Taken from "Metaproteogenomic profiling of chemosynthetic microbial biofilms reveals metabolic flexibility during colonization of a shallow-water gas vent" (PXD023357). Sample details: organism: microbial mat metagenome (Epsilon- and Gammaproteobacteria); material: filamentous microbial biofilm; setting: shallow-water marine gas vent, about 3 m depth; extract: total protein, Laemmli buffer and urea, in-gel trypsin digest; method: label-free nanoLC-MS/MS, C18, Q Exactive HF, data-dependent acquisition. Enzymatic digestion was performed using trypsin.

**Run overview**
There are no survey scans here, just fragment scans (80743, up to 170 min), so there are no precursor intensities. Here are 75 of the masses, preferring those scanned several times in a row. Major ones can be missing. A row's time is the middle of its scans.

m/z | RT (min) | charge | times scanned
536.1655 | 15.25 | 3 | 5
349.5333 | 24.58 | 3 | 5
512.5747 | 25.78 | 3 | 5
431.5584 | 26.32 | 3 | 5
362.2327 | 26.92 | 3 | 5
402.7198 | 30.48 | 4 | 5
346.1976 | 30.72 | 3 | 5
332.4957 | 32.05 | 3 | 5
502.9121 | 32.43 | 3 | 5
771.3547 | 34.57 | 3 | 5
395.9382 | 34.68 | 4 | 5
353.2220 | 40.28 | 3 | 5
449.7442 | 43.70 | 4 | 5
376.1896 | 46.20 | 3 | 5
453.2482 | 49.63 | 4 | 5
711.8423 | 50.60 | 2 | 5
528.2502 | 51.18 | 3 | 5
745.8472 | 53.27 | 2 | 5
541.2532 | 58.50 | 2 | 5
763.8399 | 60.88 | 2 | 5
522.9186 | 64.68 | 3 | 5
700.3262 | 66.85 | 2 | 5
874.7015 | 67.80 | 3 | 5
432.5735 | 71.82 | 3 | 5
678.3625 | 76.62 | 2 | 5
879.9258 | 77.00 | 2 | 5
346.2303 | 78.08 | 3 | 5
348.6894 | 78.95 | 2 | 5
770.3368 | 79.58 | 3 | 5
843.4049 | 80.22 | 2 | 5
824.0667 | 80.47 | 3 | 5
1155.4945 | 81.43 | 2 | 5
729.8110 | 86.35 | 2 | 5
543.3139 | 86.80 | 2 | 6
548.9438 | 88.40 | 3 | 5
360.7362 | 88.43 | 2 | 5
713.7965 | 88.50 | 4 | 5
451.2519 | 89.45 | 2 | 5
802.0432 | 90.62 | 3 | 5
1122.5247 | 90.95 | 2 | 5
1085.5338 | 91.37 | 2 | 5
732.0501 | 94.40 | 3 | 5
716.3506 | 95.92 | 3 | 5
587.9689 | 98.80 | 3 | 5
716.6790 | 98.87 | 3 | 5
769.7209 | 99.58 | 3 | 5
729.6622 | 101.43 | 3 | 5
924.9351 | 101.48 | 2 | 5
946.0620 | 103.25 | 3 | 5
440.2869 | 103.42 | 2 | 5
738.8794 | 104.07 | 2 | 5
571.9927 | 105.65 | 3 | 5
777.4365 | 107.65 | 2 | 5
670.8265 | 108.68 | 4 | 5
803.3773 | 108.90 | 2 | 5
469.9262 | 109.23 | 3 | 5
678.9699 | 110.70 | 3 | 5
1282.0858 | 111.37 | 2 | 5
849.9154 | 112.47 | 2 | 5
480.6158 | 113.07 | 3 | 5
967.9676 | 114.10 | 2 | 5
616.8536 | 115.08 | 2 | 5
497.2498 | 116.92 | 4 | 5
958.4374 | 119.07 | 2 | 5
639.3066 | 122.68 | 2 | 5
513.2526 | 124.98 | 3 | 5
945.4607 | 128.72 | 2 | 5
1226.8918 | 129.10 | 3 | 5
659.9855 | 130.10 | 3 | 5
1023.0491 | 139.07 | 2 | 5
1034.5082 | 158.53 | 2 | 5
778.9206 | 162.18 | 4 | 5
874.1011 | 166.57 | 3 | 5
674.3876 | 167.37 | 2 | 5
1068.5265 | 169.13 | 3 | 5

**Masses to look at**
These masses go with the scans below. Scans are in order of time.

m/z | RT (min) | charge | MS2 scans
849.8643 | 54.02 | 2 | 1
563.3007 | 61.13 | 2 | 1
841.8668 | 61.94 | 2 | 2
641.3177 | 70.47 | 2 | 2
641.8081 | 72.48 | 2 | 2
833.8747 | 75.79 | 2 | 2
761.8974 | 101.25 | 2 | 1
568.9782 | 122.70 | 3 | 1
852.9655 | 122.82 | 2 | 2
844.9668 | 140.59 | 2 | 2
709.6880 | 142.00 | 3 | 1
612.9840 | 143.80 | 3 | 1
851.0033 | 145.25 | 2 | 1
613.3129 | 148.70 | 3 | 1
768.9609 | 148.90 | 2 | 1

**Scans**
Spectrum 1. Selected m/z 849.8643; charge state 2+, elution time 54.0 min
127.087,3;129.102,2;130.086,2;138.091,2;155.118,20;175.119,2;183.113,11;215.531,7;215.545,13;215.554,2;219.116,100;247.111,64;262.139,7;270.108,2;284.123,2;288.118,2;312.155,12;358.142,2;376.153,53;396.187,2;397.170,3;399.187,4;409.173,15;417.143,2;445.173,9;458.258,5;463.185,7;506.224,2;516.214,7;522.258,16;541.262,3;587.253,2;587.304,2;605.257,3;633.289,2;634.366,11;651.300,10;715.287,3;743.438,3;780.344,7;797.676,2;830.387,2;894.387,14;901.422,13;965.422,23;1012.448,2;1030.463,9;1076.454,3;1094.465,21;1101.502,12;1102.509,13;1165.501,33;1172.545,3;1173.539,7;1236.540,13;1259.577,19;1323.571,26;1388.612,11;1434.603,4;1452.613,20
Marked peaks:
- 129.102: y1-H2O
- 130.086: y1-NH3
- 183.113: b2-CH4SO
- 219.116: a2
- 247.111: b2
- 262.139: y2
- 270.108: internal ESA-H2O
- 288.118: internal ESA
- 312.155: b3-CH4SO
- 358.142: b3-H2O
- 376.153: b3
- 399.187: b4-CH4SO
- 409.173: y3
- 445.173: b4-H2O
- 458.258: y4-CH4SO
- 463.185: b4
- 516.214: b5-H2O
- 522.258: y4
- 541.262: b6-CH4SO
- 587.253: b6-H2O
- 587.304: y5-CH4SO
- 605.257: b6
- 633.289: y5-H2O
- 651.300: y5
- 780.344: y6
- 830.387: y7-CH4SO
- 894.387: y7
- 901.422: y8-CH4SO
- 965.422: y8
- 1030.463: y9-CH4SO
- 1076.454: y9-H2O
- 1094.465: y9
- 1101.502: y10-CH4SO
- 1102.509: y10-CH4SO iso1
- 1165.501: y10
- 1172.545: y11-CH4SO
- 1236.540: y11
- 1259.577: y12-CH4SO
- 1323.571: y12
- 1388.612: y13-CH4SO
- 1434.603: y13-H2O
- 1452.613: y13
Hits:
  M[Oxidation]VESAAEANEELM[Oxidation]DK [0.99]

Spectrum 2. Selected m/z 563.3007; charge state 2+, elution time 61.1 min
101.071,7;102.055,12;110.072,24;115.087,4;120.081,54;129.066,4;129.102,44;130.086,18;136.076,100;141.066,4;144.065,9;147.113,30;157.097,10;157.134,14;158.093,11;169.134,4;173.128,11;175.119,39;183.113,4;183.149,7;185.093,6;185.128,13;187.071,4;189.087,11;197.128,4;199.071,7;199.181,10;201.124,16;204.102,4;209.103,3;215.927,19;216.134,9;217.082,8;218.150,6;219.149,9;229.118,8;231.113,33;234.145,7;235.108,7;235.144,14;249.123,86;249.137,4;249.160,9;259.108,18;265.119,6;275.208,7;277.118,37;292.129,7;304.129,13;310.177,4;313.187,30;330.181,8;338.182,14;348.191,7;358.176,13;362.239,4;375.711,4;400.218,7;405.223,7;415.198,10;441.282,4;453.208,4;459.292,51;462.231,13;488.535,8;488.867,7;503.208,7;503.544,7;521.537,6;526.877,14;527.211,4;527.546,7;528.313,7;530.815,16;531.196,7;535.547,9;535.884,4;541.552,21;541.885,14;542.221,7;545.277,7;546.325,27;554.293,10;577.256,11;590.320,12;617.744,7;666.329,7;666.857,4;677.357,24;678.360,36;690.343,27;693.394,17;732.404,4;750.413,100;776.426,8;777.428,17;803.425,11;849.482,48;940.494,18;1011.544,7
Marked peaks:
- 102.055: a1
- 120.081: F immonium
- 129.102: y1-H2O
- 130.086: y1-NH3
- 147.113: y1
- 249.123: a2
- 259.108: b2-H2O
- 275.208: y2
- 277.118: b2
- 292.129: internal GFS
- 313.187: internal PSK
- 348.191: a3
- 358.176: b3-H2O
- 362.239: y3
- 375.711: y7++
- 400.218: internal SPSK
- 415.198: b4-H2O
- 441.282: y4-H2O
- 459.292: y4
- 528.313: y5-H2O
- 546.325: y5
- 554.293: p-H2O++
- 693.394: y6
- 732.404: y7-H2O
- 750.413: y7
- 849.482: y8
Hits:
  EFVGFSPSKK [0.99]

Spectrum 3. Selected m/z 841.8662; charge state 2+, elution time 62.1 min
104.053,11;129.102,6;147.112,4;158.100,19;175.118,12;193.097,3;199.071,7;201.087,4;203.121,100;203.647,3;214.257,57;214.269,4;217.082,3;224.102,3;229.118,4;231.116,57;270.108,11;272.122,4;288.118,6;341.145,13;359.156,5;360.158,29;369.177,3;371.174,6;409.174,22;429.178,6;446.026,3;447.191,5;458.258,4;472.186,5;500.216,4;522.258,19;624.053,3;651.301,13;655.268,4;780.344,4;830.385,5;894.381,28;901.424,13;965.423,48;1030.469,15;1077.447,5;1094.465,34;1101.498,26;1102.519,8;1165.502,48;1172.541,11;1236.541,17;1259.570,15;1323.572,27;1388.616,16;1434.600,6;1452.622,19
Relative to scan 1, this peptide measures about 16.00 Da lighter. Recurring here: that scan's y6, y7, y8, y9, y10, y11, y12 and y13. Moved by the same mass: that scan's b2 to 231.116, b3 to 360.158, b4 to 447.191.
Marked peaks:
- 104.053: M immonium
- 129.102: y1-H2O
- 147.112: y1
- 199.071: internal ES-H2O
- 201.087: internal AE
- 203.121: a2
- 217.082: internal ES
- 229.118: internal VE
- 231.116: b2
- 270.108: internal ESA-H2O
- 272.122: internal AAE
- 288.118: internal ESA
- 359.156: internal ESAA
- 360.158: b3
- 409.174: y3
- 429.178: b4-H2O
- 447.191: b4
- 458.258: y4-CH4SO
- 500.216: b5-H2O
- 522.258: y4
- 651.301: y5
- 780.344: y6
- 830.385: y7-CH4SO
- 894.381: y7
- 901.424: y8-CH4SO
- 965.423: y8
- 1030.469: y9-CH4SO
- 1077.447: y9-NH3
- 1094.465: y9
- 1101.498: y10-CH4SO
- 1165.502: y10
- 1172.541: y11-CH4SO
- 1236.541: y11
- 1259.570: y12-CH4SO
- 1323.572: y12
- 1388.616: y13-CH4SO
- 1434.600: y13-H2O
- 1452.622: y13
Hits:
  MVESAAEANEELM[Oxidation]DK [0.99]

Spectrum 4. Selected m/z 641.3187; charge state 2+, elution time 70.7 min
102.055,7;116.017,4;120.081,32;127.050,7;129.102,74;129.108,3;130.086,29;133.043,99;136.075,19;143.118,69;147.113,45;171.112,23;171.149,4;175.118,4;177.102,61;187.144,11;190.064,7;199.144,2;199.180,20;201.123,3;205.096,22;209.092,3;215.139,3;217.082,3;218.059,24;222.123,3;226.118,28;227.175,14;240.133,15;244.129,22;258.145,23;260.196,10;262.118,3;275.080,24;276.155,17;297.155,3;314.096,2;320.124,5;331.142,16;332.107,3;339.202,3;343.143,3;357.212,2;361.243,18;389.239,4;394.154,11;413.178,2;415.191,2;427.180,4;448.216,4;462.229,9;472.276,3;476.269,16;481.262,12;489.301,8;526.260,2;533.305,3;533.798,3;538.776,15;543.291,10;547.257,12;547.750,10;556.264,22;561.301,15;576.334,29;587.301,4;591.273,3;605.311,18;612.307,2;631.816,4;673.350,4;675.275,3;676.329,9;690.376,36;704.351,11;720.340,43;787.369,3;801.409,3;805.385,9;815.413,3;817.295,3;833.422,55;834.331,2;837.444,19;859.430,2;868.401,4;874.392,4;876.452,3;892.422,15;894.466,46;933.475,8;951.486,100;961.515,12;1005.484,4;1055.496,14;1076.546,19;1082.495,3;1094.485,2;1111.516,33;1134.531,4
Marked peaks:
- 120.081: F immonium
- 129.102: y1-H2O
- 130.086: y1-NH3
- 133.043: C(cam) immonium
- 143.118: a2
- 147.113: y1
- 171.112: b2
- 260.196: y2
- 262.118: internal GGF
- 275.080: internal C[Carbamidomethyl]GG
- 331.142: b3
- 361.243: y3
- 472.276: y4-NH3
- 489.301: y4
- 547.257: y10-H2O++
- 547.750: y10-NH3++
- 556.264: y10++
- 576.334: y5
- 673.350: y6-NH3
- 690.376: y6
- 837.444: y7
- 876.452: y8-H2O
- 894.466: y8
- 933.475: y9-H2O
- 951.486: y9
- 1094.485: y10-NH3
- 1111.516: y10
Hits:
  GLC[Carbamidomethyl]GGFNSQTIK [0.99]

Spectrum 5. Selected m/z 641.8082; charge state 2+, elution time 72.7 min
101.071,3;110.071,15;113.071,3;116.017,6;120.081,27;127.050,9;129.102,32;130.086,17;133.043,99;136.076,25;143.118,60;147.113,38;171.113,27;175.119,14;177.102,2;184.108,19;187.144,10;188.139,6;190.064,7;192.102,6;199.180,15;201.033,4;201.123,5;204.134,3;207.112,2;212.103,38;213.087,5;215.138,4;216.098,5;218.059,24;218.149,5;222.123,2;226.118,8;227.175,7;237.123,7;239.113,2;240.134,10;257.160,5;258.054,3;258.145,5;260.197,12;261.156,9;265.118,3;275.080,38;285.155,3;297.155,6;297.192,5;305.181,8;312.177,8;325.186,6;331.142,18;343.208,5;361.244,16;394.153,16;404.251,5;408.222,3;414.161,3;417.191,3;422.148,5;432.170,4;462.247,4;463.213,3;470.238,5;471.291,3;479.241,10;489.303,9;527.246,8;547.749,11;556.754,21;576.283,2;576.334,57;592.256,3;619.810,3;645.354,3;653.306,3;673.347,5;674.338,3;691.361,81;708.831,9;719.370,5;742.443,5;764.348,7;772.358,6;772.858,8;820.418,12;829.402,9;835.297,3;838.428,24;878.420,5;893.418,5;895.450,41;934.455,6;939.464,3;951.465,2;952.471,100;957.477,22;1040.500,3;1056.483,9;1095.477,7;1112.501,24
Compared with scan 4, this peptide measures about 0.98 Da heavier. The peaks in common include scan 4's b2, b3, y1, y2, y3, y4 and y5. Moved by the same mass: scan 4's y6 to 691.361, y7 to 838.428, y8 to 895.450, y9 to 952.471, y10 to 1112.501.
Marked peaks:
- 101.071: Q immonium
- 120.081: F immonium
- 129.102: y1-H2O
- 130.086: y1-NH3
- 133.043: C(cam) immonium
- 143.118: a2
- 147.113: y1
- 171.113: b2
- 187.144: internal TI-CO
- 190.064: internal C[Carbamidomethyl]G-CO
- 215.138: internal TI
- 216.098: internal SQ
- 218.059: internal C[Carbamidomethyl]G
- 260.197: y2
- 275.080: internal C[Carbamidomethyl]GG
- 331.142: b3
- 361.244: y3
- 422.148: internal C[Carbamidomethyl]GGF
- 432.170: internal N[Deamidated]SQT
- 471.291: y4-H2O
- 489.303: y4
- 547.749: y10-H2O++
- 556.754: y10++
- 576.334: y5
- 592.256: b6
- 673.347: y6-H2O
- 674.338: y6-NH3
- 691.361: y6
- 820.418: y7-H2O
- 838.428: y7
- 878.420: y8-NH3
- 895.450: y8
- 934.455: y9-H2O
- 952.471: y9
- 1095.477: y10-NH3
- 1112.501: y10
Hits:
  GLC[Carbamidomethyl]GGFN[Deamidated]SQTIK [0.99]

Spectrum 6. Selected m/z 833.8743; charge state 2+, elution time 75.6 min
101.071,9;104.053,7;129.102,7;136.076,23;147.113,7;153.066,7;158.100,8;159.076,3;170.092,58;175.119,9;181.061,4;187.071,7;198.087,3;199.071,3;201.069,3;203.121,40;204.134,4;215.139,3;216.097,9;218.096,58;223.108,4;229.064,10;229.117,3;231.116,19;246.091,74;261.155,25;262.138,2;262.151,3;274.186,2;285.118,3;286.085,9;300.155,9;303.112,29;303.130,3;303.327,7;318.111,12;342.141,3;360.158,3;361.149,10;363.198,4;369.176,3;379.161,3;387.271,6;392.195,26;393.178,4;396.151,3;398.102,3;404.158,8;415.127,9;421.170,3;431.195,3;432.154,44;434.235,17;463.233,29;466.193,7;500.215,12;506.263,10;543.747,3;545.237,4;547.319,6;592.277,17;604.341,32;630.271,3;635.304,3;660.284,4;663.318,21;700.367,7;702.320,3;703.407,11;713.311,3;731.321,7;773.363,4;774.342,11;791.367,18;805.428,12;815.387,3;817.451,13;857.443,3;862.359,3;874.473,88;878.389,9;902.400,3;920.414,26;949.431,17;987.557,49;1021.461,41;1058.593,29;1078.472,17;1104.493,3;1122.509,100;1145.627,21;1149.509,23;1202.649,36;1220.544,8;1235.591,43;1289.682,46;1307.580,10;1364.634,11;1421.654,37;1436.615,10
Relative to scan 3, this peptide measures about 15.98 Da lighter. Shared peaks include that scan's b2, b3 and y1. Moved by the same mass: scan 3's y4 to 506.263, y5 to 635.304, y7 to 878.389, y8 to 949.431, y9 to 1078.472.
Marked peaks:
- 104.053: M immonium
- 129.102: y1-H2O
- 147.113: y1
- 203.121: a2
- 231.116: b2
- 262.138: y2
- 360.158: b3
- 393.178: y3
- 500.215: b5-H2O
- 506.263: y4
- 635.304: y5
- 878.389: y7
- 949.431: y8
- 1078.472: y9
- 1149.509: y10
- 1220.544: y11
- 1307.580: y12
- 1436.615: y13
Hits:
  MVESAAEANEELMDK [0.90]

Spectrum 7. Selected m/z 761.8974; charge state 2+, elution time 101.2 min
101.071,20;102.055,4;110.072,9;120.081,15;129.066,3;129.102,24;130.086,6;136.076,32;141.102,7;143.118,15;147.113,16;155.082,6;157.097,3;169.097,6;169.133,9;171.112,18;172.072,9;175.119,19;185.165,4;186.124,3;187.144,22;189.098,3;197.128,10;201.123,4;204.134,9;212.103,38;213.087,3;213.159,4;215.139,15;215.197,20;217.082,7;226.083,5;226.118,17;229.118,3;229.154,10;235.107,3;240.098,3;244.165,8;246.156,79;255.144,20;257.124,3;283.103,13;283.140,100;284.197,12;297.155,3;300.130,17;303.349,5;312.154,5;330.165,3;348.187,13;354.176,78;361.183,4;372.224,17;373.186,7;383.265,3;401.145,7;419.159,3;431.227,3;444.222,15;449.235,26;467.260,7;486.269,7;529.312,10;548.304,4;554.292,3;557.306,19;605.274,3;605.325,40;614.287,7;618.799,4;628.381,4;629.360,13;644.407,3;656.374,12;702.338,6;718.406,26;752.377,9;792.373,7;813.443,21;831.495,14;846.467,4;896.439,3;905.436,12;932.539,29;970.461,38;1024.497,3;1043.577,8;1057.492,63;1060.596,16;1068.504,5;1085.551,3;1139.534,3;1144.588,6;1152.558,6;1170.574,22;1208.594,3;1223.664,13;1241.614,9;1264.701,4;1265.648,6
Marked peaks:
- 101.071: Q immonium
- 129.102: y1-H2O
- 130.086: y1-NH3
- 136.076: Y immonium
- 147.113: y1
- 172.072: b2
- 186.124: y2-H2O
- 204.134: y2
- 283.103: b3-NH3
- 284.197: internal LLG
- 300.130: b3
- 348.187: y4
- 383.265: internal LLGV
- 431.227: y5-H2O
- 449.235: y5
- 548.304: y6
- 605.325: y7
- 718.406: y8
- 831.495: y9
- 932.539: y10
- 1043.577: y11-NH3
- 1060.596: y11
- 1223.664: y12
Hits:
  GNQYQTLLGVTGSGK [0.99]

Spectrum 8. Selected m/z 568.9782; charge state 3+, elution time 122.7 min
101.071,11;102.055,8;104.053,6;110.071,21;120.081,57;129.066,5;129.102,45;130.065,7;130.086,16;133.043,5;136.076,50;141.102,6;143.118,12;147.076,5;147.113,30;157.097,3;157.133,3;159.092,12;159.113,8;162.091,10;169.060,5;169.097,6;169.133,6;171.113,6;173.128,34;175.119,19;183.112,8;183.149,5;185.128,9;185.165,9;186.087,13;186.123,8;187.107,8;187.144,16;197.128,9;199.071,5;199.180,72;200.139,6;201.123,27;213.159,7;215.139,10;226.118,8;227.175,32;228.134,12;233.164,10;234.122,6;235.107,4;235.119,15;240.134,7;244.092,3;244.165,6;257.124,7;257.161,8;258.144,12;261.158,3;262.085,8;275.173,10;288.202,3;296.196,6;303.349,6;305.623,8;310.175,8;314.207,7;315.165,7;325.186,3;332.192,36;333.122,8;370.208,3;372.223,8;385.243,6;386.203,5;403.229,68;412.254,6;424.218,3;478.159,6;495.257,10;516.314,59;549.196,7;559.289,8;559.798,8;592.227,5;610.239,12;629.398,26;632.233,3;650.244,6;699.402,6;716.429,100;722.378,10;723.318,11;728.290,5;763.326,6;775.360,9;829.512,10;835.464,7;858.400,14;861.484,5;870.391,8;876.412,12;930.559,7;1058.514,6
Marked peaks:
- 101.071: Q immonium
- 104.053: M immonium
- 129.066: internal AG
- 129.102: y1-H2O
- 130.086: y1-NH3
- 147.113: y1
- 157.133: internal IA-CO
- 173.128: internal IS-CO
- 183.112: internal IS-H2O
- 185.128: internal IA
- 186.087: internal AN
- 187.144: internal TI-CO
- 197.128: internal TI-H2O
- 199.180: a2
- 201.123: internal IS
- 215.139: internal TI
- 227.175: b2
- 257.124: internal AGQ
- 257.161: y2-H2O
- 258.144: y2-NH3
- 262.085: internal NM[Oxidation]
- 275.173: y2
- 296.196: internal ISL-H2O
- 314.207: internal ISL
- 315.165: y3-NH3
- 332.192: y3
- 333.122: internal ANM[Oxidation]
- 370.208: internal IAGQ
- 385.243: internal SLIA
- 386.203: y4-NH3
- 403.229: y4
- 412.254: b4
- 478.159: internal NM[Oxidation]TD
- 516.314: y5
- 559.289: b5
- 629.398: y6
- 699.402: y7-NH3
- 716.429: y7
- 775.360: b7
- 829.512: y8
- 858.400: b8-H2O
- 876.412: b8
- 930.559: y9
- 1058.514: b10-H2O
Hits:
  LIANM[Oxidation]TDTISLIAGQK [0.99]

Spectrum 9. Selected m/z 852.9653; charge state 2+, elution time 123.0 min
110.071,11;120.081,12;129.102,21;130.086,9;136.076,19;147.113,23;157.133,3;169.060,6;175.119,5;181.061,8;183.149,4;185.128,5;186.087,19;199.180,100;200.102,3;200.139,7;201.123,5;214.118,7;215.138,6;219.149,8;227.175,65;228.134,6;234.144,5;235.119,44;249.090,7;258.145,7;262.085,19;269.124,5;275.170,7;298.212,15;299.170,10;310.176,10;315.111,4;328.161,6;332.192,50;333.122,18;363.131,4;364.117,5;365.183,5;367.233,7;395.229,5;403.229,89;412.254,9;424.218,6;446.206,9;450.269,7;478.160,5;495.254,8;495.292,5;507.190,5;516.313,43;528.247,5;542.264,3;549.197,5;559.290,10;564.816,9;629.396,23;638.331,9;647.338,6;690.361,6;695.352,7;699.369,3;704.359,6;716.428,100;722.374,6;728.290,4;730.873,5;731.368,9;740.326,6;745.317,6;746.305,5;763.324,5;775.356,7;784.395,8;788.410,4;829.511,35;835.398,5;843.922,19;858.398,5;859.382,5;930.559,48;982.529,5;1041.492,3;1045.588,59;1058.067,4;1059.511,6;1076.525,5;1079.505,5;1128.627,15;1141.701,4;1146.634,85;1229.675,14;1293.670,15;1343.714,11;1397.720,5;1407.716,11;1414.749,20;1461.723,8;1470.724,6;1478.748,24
Same neutral mass as scan 8, in a different charge state and at about the same time. The peaks in common include that scan's y2, y3, y4, y5, y6, y7, y8 and y9.
Marked peaks:
- 129.102: y1-H2O
- 130.086: y1-NH3
- 147.113: y1
- 157.133: internal IA-CO
- 185.128: internal IA
- 186.087: internal AN
- 199.180: a2
- 201.123: internal IS
- 215.138: internal TI
- 227.175: b2
- 249.090: internal M[Oxidation]T
- 258.145: y2-NH3
- 262.085: internal NM[Oxidation]
- 275.170: y2
- 298.212: b3
- 299.170: internal IAN
- 332.192: y3
- 333.122: internal ANM[Oxidation]
- 363.131: internal NM[Oxidation]T
- 364.117: internal M[Oxidation]TD
- 395.229: b4-NH3
- 403.229: y4
- 412.254: b4
- 446.206: internal IANM[Oxidation]
- 478.160: internal NM[Oxidation]TD
- 495.292: b5-CH4SO
- 516.313: y5
- 542.264: b5-NH3
- 559.290: b5
- 564.816: y11-H2O++
- 629.396: y6
- 638.331: y12-H2O++
- 647.338: y12++
- 695.352: y13-H2O++
- 704.359: y13++
- 716.428: y7
- 730.873: y14-H2O++
- 731.368: y14-NH3++
- 775.356: b7
- 829.511: y8
- 858.398: b8-H2O
- 859.382: b8-NH3
- 930.559: y9
- 1045.588: y10
- 1076.525: b10
- 1128.627: y11-H2O
- 1146.634: y11
- 1229.675: y12-CH4SO
- 1293.670: y12
- 1343.714: y13-CH4SO
- 1407.716: y13
- 1414.749: y14-CH4SO
- 1461.723: y14-NH3
- 1478.748: y14
Hits:
  LIANM[Oxidation]TDTISLIAGQK [0.99]

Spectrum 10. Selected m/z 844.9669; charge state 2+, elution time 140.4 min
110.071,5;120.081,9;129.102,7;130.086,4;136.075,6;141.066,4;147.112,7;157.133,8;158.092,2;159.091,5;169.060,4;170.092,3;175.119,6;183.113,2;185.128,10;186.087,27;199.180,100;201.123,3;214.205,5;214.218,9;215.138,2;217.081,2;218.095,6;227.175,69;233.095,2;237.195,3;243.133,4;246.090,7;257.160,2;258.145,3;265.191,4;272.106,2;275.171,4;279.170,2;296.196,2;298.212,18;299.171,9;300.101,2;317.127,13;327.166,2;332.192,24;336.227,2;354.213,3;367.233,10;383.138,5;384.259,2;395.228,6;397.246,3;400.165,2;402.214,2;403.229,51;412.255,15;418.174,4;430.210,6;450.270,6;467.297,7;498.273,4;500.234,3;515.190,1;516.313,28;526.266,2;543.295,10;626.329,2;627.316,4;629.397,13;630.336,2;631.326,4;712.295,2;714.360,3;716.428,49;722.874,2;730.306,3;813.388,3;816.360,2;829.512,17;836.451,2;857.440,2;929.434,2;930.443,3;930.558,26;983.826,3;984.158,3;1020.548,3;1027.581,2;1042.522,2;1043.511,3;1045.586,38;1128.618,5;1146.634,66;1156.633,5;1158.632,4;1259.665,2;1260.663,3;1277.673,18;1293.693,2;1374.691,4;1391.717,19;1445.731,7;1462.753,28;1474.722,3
Relative to scan 8, this peptide measures about 15.99 Da lighter. Shared peaks include that scan's y2, y3, y4, y5, y6, y7, y8 and y9. Moved by the same mass: scan 8's b5 to 543.295.
Marked peaks:
- 129.102: y1-H2O
- 130.086: y1-NH3
- 147.112: y1
- 157.133: internal IA-CO
- 158.092: internal AN-CO
- 183.113: internal IS-H2O
- 185.128: internal IA
- 186.087: internal AN
- 199.180: a2
- 201.123: internal IS
- 215.138: internal TI
- 217.081: internal TD
- 218.095: internal NM-CO
- 227.175: b2
- 233.095: internal MT
- 246.090: internal NM
- 257.160: y2-H2O
- 258.145: y2-NH3
- 275.171: y2
- 298.212: b3
- 299.171: internal IAN
- 317.127: internal ANM
- 332.192: y3
- 384.259: a4
- 395.228: b4-NH3
- 403.229: y4
- 412.255: b4
- 418.174: internal ANMT
- 430.210: internal IANM
- 516.313: y5
- 526.266: b5-NH3
- 543.295: b5
- 626.329: b6-H2O
- 627.316: b6-NH3
- 629.397: y6
- 630.336: y12-H2O++
- 716.428: y7
- 722.874: y14-H2O++
- 829.512: y8
- 836.451: p-NH3++
- 930.558: y9
- 1027.581: y10-H2O
- 1042.522: b10-H2O
- 1043.511: b10-NH3
- 1045.586: y10
- 1128.618: y11-H2O
- 1146.634: y11
- 1259.665: y12-H2O
- 1277.673: y12
- 1374.691: y13-NH3
- 1391.717: y13
- 1445.731: y14-NH3
- 1462.753: y14
Hits:
  LIANMTDTISLIAGQK [0.99]

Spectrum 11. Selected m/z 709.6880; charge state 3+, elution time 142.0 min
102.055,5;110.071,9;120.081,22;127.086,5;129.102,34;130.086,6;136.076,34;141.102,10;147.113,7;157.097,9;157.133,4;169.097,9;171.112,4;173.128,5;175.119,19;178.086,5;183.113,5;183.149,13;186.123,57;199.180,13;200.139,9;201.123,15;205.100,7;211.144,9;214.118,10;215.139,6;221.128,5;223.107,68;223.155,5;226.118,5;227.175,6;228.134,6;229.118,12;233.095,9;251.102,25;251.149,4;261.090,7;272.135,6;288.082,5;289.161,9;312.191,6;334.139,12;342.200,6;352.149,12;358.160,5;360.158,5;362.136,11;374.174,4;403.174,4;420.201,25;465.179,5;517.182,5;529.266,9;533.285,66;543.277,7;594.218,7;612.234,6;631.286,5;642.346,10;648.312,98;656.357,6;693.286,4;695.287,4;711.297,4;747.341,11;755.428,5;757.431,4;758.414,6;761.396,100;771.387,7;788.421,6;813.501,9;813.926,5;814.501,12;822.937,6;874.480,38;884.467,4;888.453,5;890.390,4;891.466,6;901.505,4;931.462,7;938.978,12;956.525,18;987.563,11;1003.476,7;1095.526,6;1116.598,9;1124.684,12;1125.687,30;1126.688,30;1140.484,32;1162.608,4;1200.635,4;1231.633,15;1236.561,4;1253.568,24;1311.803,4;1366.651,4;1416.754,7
Marked peaks:
- 102.055: E immonium
- 129.102: internal VG-CO
- 136.076: Y immonium
- 157.097: internal VG
- 175.119: y1
- 186.123: internal GK
- 199.180: internal LI-CO
- 201.123: internal EV-CO
- 205.100: internal TM-CO
- 223.107: a2
- 227.175: internal LI
- 229.118: internal EV
- 233.095: internal TM
- 251.102: b2
- 261.090: internal ME
- 272.135: y2-NH3
- 289.161: y2
- 334.139: b3-H2O
- 342.200: internal ILD
- 352.149: b3
- 358.160: internal DEL
- 360.158: internal MEV
- 362.136: internal TME
- 403.174: y3-NH3
- 420.201: y3
- 465.179: b4-H2O
- 533.285: y4
- 594.218: b5-H2O
- 612.234: b5
- 631.286: y5-NH3
- 648.312: y5
- 693.286: b6-H2O
- 711.297: b6
- 758.414: y13++
- 761.396: y6
- 813.926: y14-H2O++
- 822.937: y14++
- 874.480: y7
- 888.453: y15++
- 938.978: y16++
- 987.563: y8
- 1116.598: y9
- 1140.484: b10
- 1231.633: y10
- 1253.568: b11
- 1366.651: b12
- 1416.754: y12
Hits:
  SYTMEVGKDELILDLMNR [0.99]

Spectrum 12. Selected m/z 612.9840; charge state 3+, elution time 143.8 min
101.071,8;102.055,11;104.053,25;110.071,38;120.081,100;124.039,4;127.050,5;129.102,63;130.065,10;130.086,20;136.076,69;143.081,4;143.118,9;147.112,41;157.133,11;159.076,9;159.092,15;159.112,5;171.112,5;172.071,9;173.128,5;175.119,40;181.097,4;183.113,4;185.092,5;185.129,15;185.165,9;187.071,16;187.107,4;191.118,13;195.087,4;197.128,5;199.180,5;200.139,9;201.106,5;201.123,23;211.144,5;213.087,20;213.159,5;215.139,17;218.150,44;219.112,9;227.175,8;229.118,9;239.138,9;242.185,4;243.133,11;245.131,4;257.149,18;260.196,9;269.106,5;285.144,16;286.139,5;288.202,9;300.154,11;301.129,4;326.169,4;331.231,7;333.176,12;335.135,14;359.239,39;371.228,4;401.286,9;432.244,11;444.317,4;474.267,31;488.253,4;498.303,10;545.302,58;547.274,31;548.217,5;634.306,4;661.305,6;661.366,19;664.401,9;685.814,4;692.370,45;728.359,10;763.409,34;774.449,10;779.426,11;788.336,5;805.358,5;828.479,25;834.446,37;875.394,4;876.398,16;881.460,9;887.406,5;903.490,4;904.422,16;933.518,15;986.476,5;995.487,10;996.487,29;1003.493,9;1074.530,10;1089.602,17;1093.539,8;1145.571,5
Marked peaks:
- 110.071: H immonium
- 120.081: F immonium
- 136.076: Y immonium
- 143.081: internal AA
- 143.118: internal VA-CO
- 157.133: internal AL-CO
- 159.076: internal AD-CO
- 171.112: internal VA
- 172.071: b2
- 175.119: y1
- 185.129: internal AL
- 187.071: internal AD
- 191.118: internal AF-CO
- 195.087: internal HG
- 219.112: internal AF
- 288.202: y2
- 300.154: internal DAL
- 301.129: internal YH
- 335.135: b3
- 359.239: y3
- 474.267: y4
- 545.302: y5
- 692.370: y6
- 763.409: y7
- 788.336: b7-NH3
- 805.358: b7
- 834.446: y8
- 887.406: b8-NH3
- 904.422: b8
- 933.518: y9
- 986.476: b9-NH3
- 1003.493: b9
- 1074.530: b10
- 1089.602: y11
- 1145.571: b11
Hits:
  NGYLYHGVVAAFADALR [0.99]

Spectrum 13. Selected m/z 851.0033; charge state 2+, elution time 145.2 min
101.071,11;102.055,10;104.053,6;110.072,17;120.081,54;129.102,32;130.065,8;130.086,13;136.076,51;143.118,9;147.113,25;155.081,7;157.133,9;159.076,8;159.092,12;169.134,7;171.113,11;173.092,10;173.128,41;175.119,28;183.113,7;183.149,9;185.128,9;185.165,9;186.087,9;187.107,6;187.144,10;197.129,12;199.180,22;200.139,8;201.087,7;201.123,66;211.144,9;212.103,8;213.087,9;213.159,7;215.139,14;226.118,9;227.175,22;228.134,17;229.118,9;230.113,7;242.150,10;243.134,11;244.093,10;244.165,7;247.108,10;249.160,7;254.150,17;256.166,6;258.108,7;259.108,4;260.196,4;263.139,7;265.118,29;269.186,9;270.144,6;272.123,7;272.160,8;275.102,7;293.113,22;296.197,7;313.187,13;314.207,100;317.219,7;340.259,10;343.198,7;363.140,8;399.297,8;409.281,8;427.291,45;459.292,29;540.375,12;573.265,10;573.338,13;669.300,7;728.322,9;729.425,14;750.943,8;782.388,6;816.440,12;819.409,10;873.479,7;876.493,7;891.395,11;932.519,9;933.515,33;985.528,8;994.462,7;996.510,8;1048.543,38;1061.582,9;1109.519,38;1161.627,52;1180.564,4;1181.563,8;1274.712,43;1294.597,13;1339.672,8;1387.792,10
Marked peaks:
- 120.081: F immonium
- 129.102: y1-H2O
- 130.086: y1-NH3
- 147.113: y1
- 187.144: a2
- 197.129: b2-H2O
- 215.139: b2
- 296.197: b3-H2O
- 313.187: internal PSK
- 314.207: b3
- 340.259: internal LIL
- 399.297: a4
- 409.281: b4-H2O
- 427.291: b4
- 459.292: y4
- 540.375: b5
- 573.338: y5
- 729.425: y7
- 876.493: y8
- 933.515: y9
- 1048.543: y10
- 1161.627: y11
- 1274.712: y12
- 1387.792: y13
Hits:
  TLVLILDGFGVNPSKK [0.55]
  TLLVILDGFGVNPSKK [0.20]
  none of these [0.25]

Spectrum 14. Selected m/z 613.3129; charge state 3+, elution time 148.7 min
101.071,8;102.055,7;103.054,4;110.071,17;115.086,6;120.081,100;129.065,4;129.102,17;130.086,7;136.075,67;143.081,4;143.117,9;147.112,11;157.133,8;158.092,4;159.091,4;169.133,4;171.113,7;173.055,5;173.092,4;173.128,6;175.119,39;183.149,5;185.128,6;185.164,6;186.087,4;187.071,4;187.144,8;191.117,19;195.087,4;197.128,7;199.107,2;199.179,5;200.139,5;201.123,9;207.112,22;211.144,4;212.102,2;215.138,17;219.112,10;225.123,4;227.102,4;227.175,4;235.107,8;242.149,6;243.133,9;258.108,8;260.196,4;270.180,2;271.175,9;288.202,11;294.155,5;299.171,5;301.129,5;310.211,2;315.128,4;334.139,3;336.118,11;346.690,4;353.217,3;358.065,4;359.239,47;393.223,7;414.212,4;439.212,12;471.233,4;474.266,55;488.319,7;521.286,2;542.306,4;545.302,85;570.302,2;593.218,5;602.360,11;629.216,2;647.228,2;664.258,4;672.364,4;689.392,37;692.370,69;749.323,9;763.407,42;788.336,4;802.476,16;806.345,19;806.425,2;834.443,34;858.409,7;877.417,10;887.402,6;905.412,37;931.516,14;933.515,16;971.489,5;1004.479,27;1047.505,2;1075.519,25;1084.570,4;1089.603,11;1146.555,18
Compared with scan 12, this peptide measures about 0.99 Da heavier. Recurring here: scan 12's y3, y4, y5, y6, y7, y8, y9 and y11. Moved by the same mass: scan 12's b2 to 173.055, b3 to 336.118, b7 to 806.345, b8 to 905.412, b9 to 1004.479.
Marked peaks:
- 110.071: H immonium
- 115.086: internal AA-CO
- 120.081: F immonium
- 136.075: Y immonium
- 143.081: internal AA
- 143.117: internal VA-CO
- 157.133: internal AL-CO
- 158.092: y1-NH3
- 171.113: internal VA
- 173.055: b2
- 175.119: y1
- 185.128: internal AL
- 187.071: internal AD
- 191.117: internal AF-CO
- 195.087: internal HG
- 219.112: internal AF
- 242.149: internal VAA
- 258.108: internal ADA
- 270.180: internal VVA
- 271.175: y2-NH3
- 288.202: y2
- 294.155: internal HGV
- 301.129: internal YH
- 334.139: internal FAD
- 336.118: b3
- 346.690: y6++
- 359.239: y3
- 393.223: internal HGVV
- 414.212: internal LYH
- 471.233: internal LYHG
- 474.266: y4
- 545.302: y5
- 692.370: y6
- 749.323: b6
- 763.407: y7
- 788.336: b7-H2O
- 806.345: b7
- 834.443: y8
- 877.417: a8
- 887.402: b8-H2O
- 905.412: b8
- 933.515: y9
- 1004.479: b9
- 1075.519: b10
- 1089.603: y11
- 1146.555: b11
Hits:
  N[Deamidated]GYLYHGVVAAFADALR [0.99]

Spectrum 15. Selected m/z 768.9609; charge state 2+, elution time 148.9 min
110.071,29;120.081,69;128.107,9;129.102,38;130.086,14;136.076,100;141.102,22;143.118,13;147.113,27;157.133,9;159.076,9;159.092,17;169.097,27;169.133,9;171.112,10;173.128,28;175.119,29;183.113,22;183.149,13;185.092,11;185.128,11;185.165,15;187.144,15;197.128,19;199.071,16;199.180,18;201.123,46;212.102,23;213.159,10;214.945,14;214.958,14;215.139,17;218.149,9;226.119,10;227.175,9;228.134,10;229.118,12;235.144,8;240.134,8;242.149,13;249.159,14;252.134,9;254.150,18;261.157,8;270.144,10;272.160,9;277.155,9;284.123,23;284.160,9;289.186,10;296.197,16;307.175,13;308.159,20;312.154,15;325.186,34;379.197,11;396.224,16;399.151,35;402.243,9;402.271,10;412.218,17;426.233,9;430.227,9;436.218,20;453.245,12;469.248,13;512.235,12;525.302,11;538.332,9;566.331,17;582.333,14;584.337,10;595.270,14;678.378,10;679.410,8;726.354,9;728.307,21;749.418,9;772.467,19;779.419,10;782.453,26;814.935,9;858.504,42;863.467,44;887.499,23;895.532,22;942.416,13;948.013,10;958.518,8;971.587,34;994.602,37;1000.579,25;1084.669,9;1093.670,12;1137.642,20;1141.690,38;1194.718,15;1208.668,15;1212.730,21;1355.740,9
Marked peaks:
- 110.071: H immonium
- 129.102: y1-H2O
- 130.086: y1-NH3
- 147.113: y1
- 173.128: a2
- 183.113: b2-H2O
- 201.123: b2
- 254.150: b3-H2O
- 261.157: y3
- 272.160: b3
- 325.186: b4-H2O
- 426.233: b5-H2O
- 469.248: y5
- 525.302: b6-H2O
- 538.332: y11-H2O++
- 582.333: y6
- 782.453: y8
- 895.532: y9
- 994.602: y10
- 1093.670: y11
- 1194.718: y12
Hits:
  ISAATVVLTVLHAGGK [0.99]

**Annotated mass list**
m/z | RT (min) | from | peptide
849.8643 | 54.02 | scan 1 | M[Oxidation]VESAAEANEELM[Oxidation]DK
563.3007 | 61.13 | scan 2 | EFVGFSPSKK
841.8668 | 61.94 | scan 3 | MVESAAEANEELM[Oxidation]DK
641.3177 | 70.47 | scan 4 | GLC[Carbamidomethyl]GGFNSQTIK
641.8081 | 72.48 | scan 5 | GLC[Carbamidomethyl]GGFN[Deamidated]SQTIK
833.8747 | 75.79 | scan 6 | MVESAAEANEELMDK
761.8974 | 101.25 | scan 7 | GNQYQTLLGVTGSGK
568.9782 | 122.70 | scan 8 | LIANM[Oxidation]TDTISLIAGQK
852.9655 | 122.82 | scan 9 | LIANM[Oxidation]TDTISLIAGQK
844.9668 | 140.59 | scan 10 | LIANMTDTISLIAGQK
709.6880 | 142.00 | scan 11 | SYTMEVGKDELILDLMNR
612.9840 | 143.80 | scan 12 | NGYLYHGVVAAFADALR
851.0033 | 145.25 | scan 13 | TLVLILDGFGVNPSKK (uncertain)
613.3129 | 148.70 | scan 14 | N[Deamidated]GYLYHGVVAAFADALR
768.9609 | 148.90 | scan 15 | ISAATVVLTVLHAGGK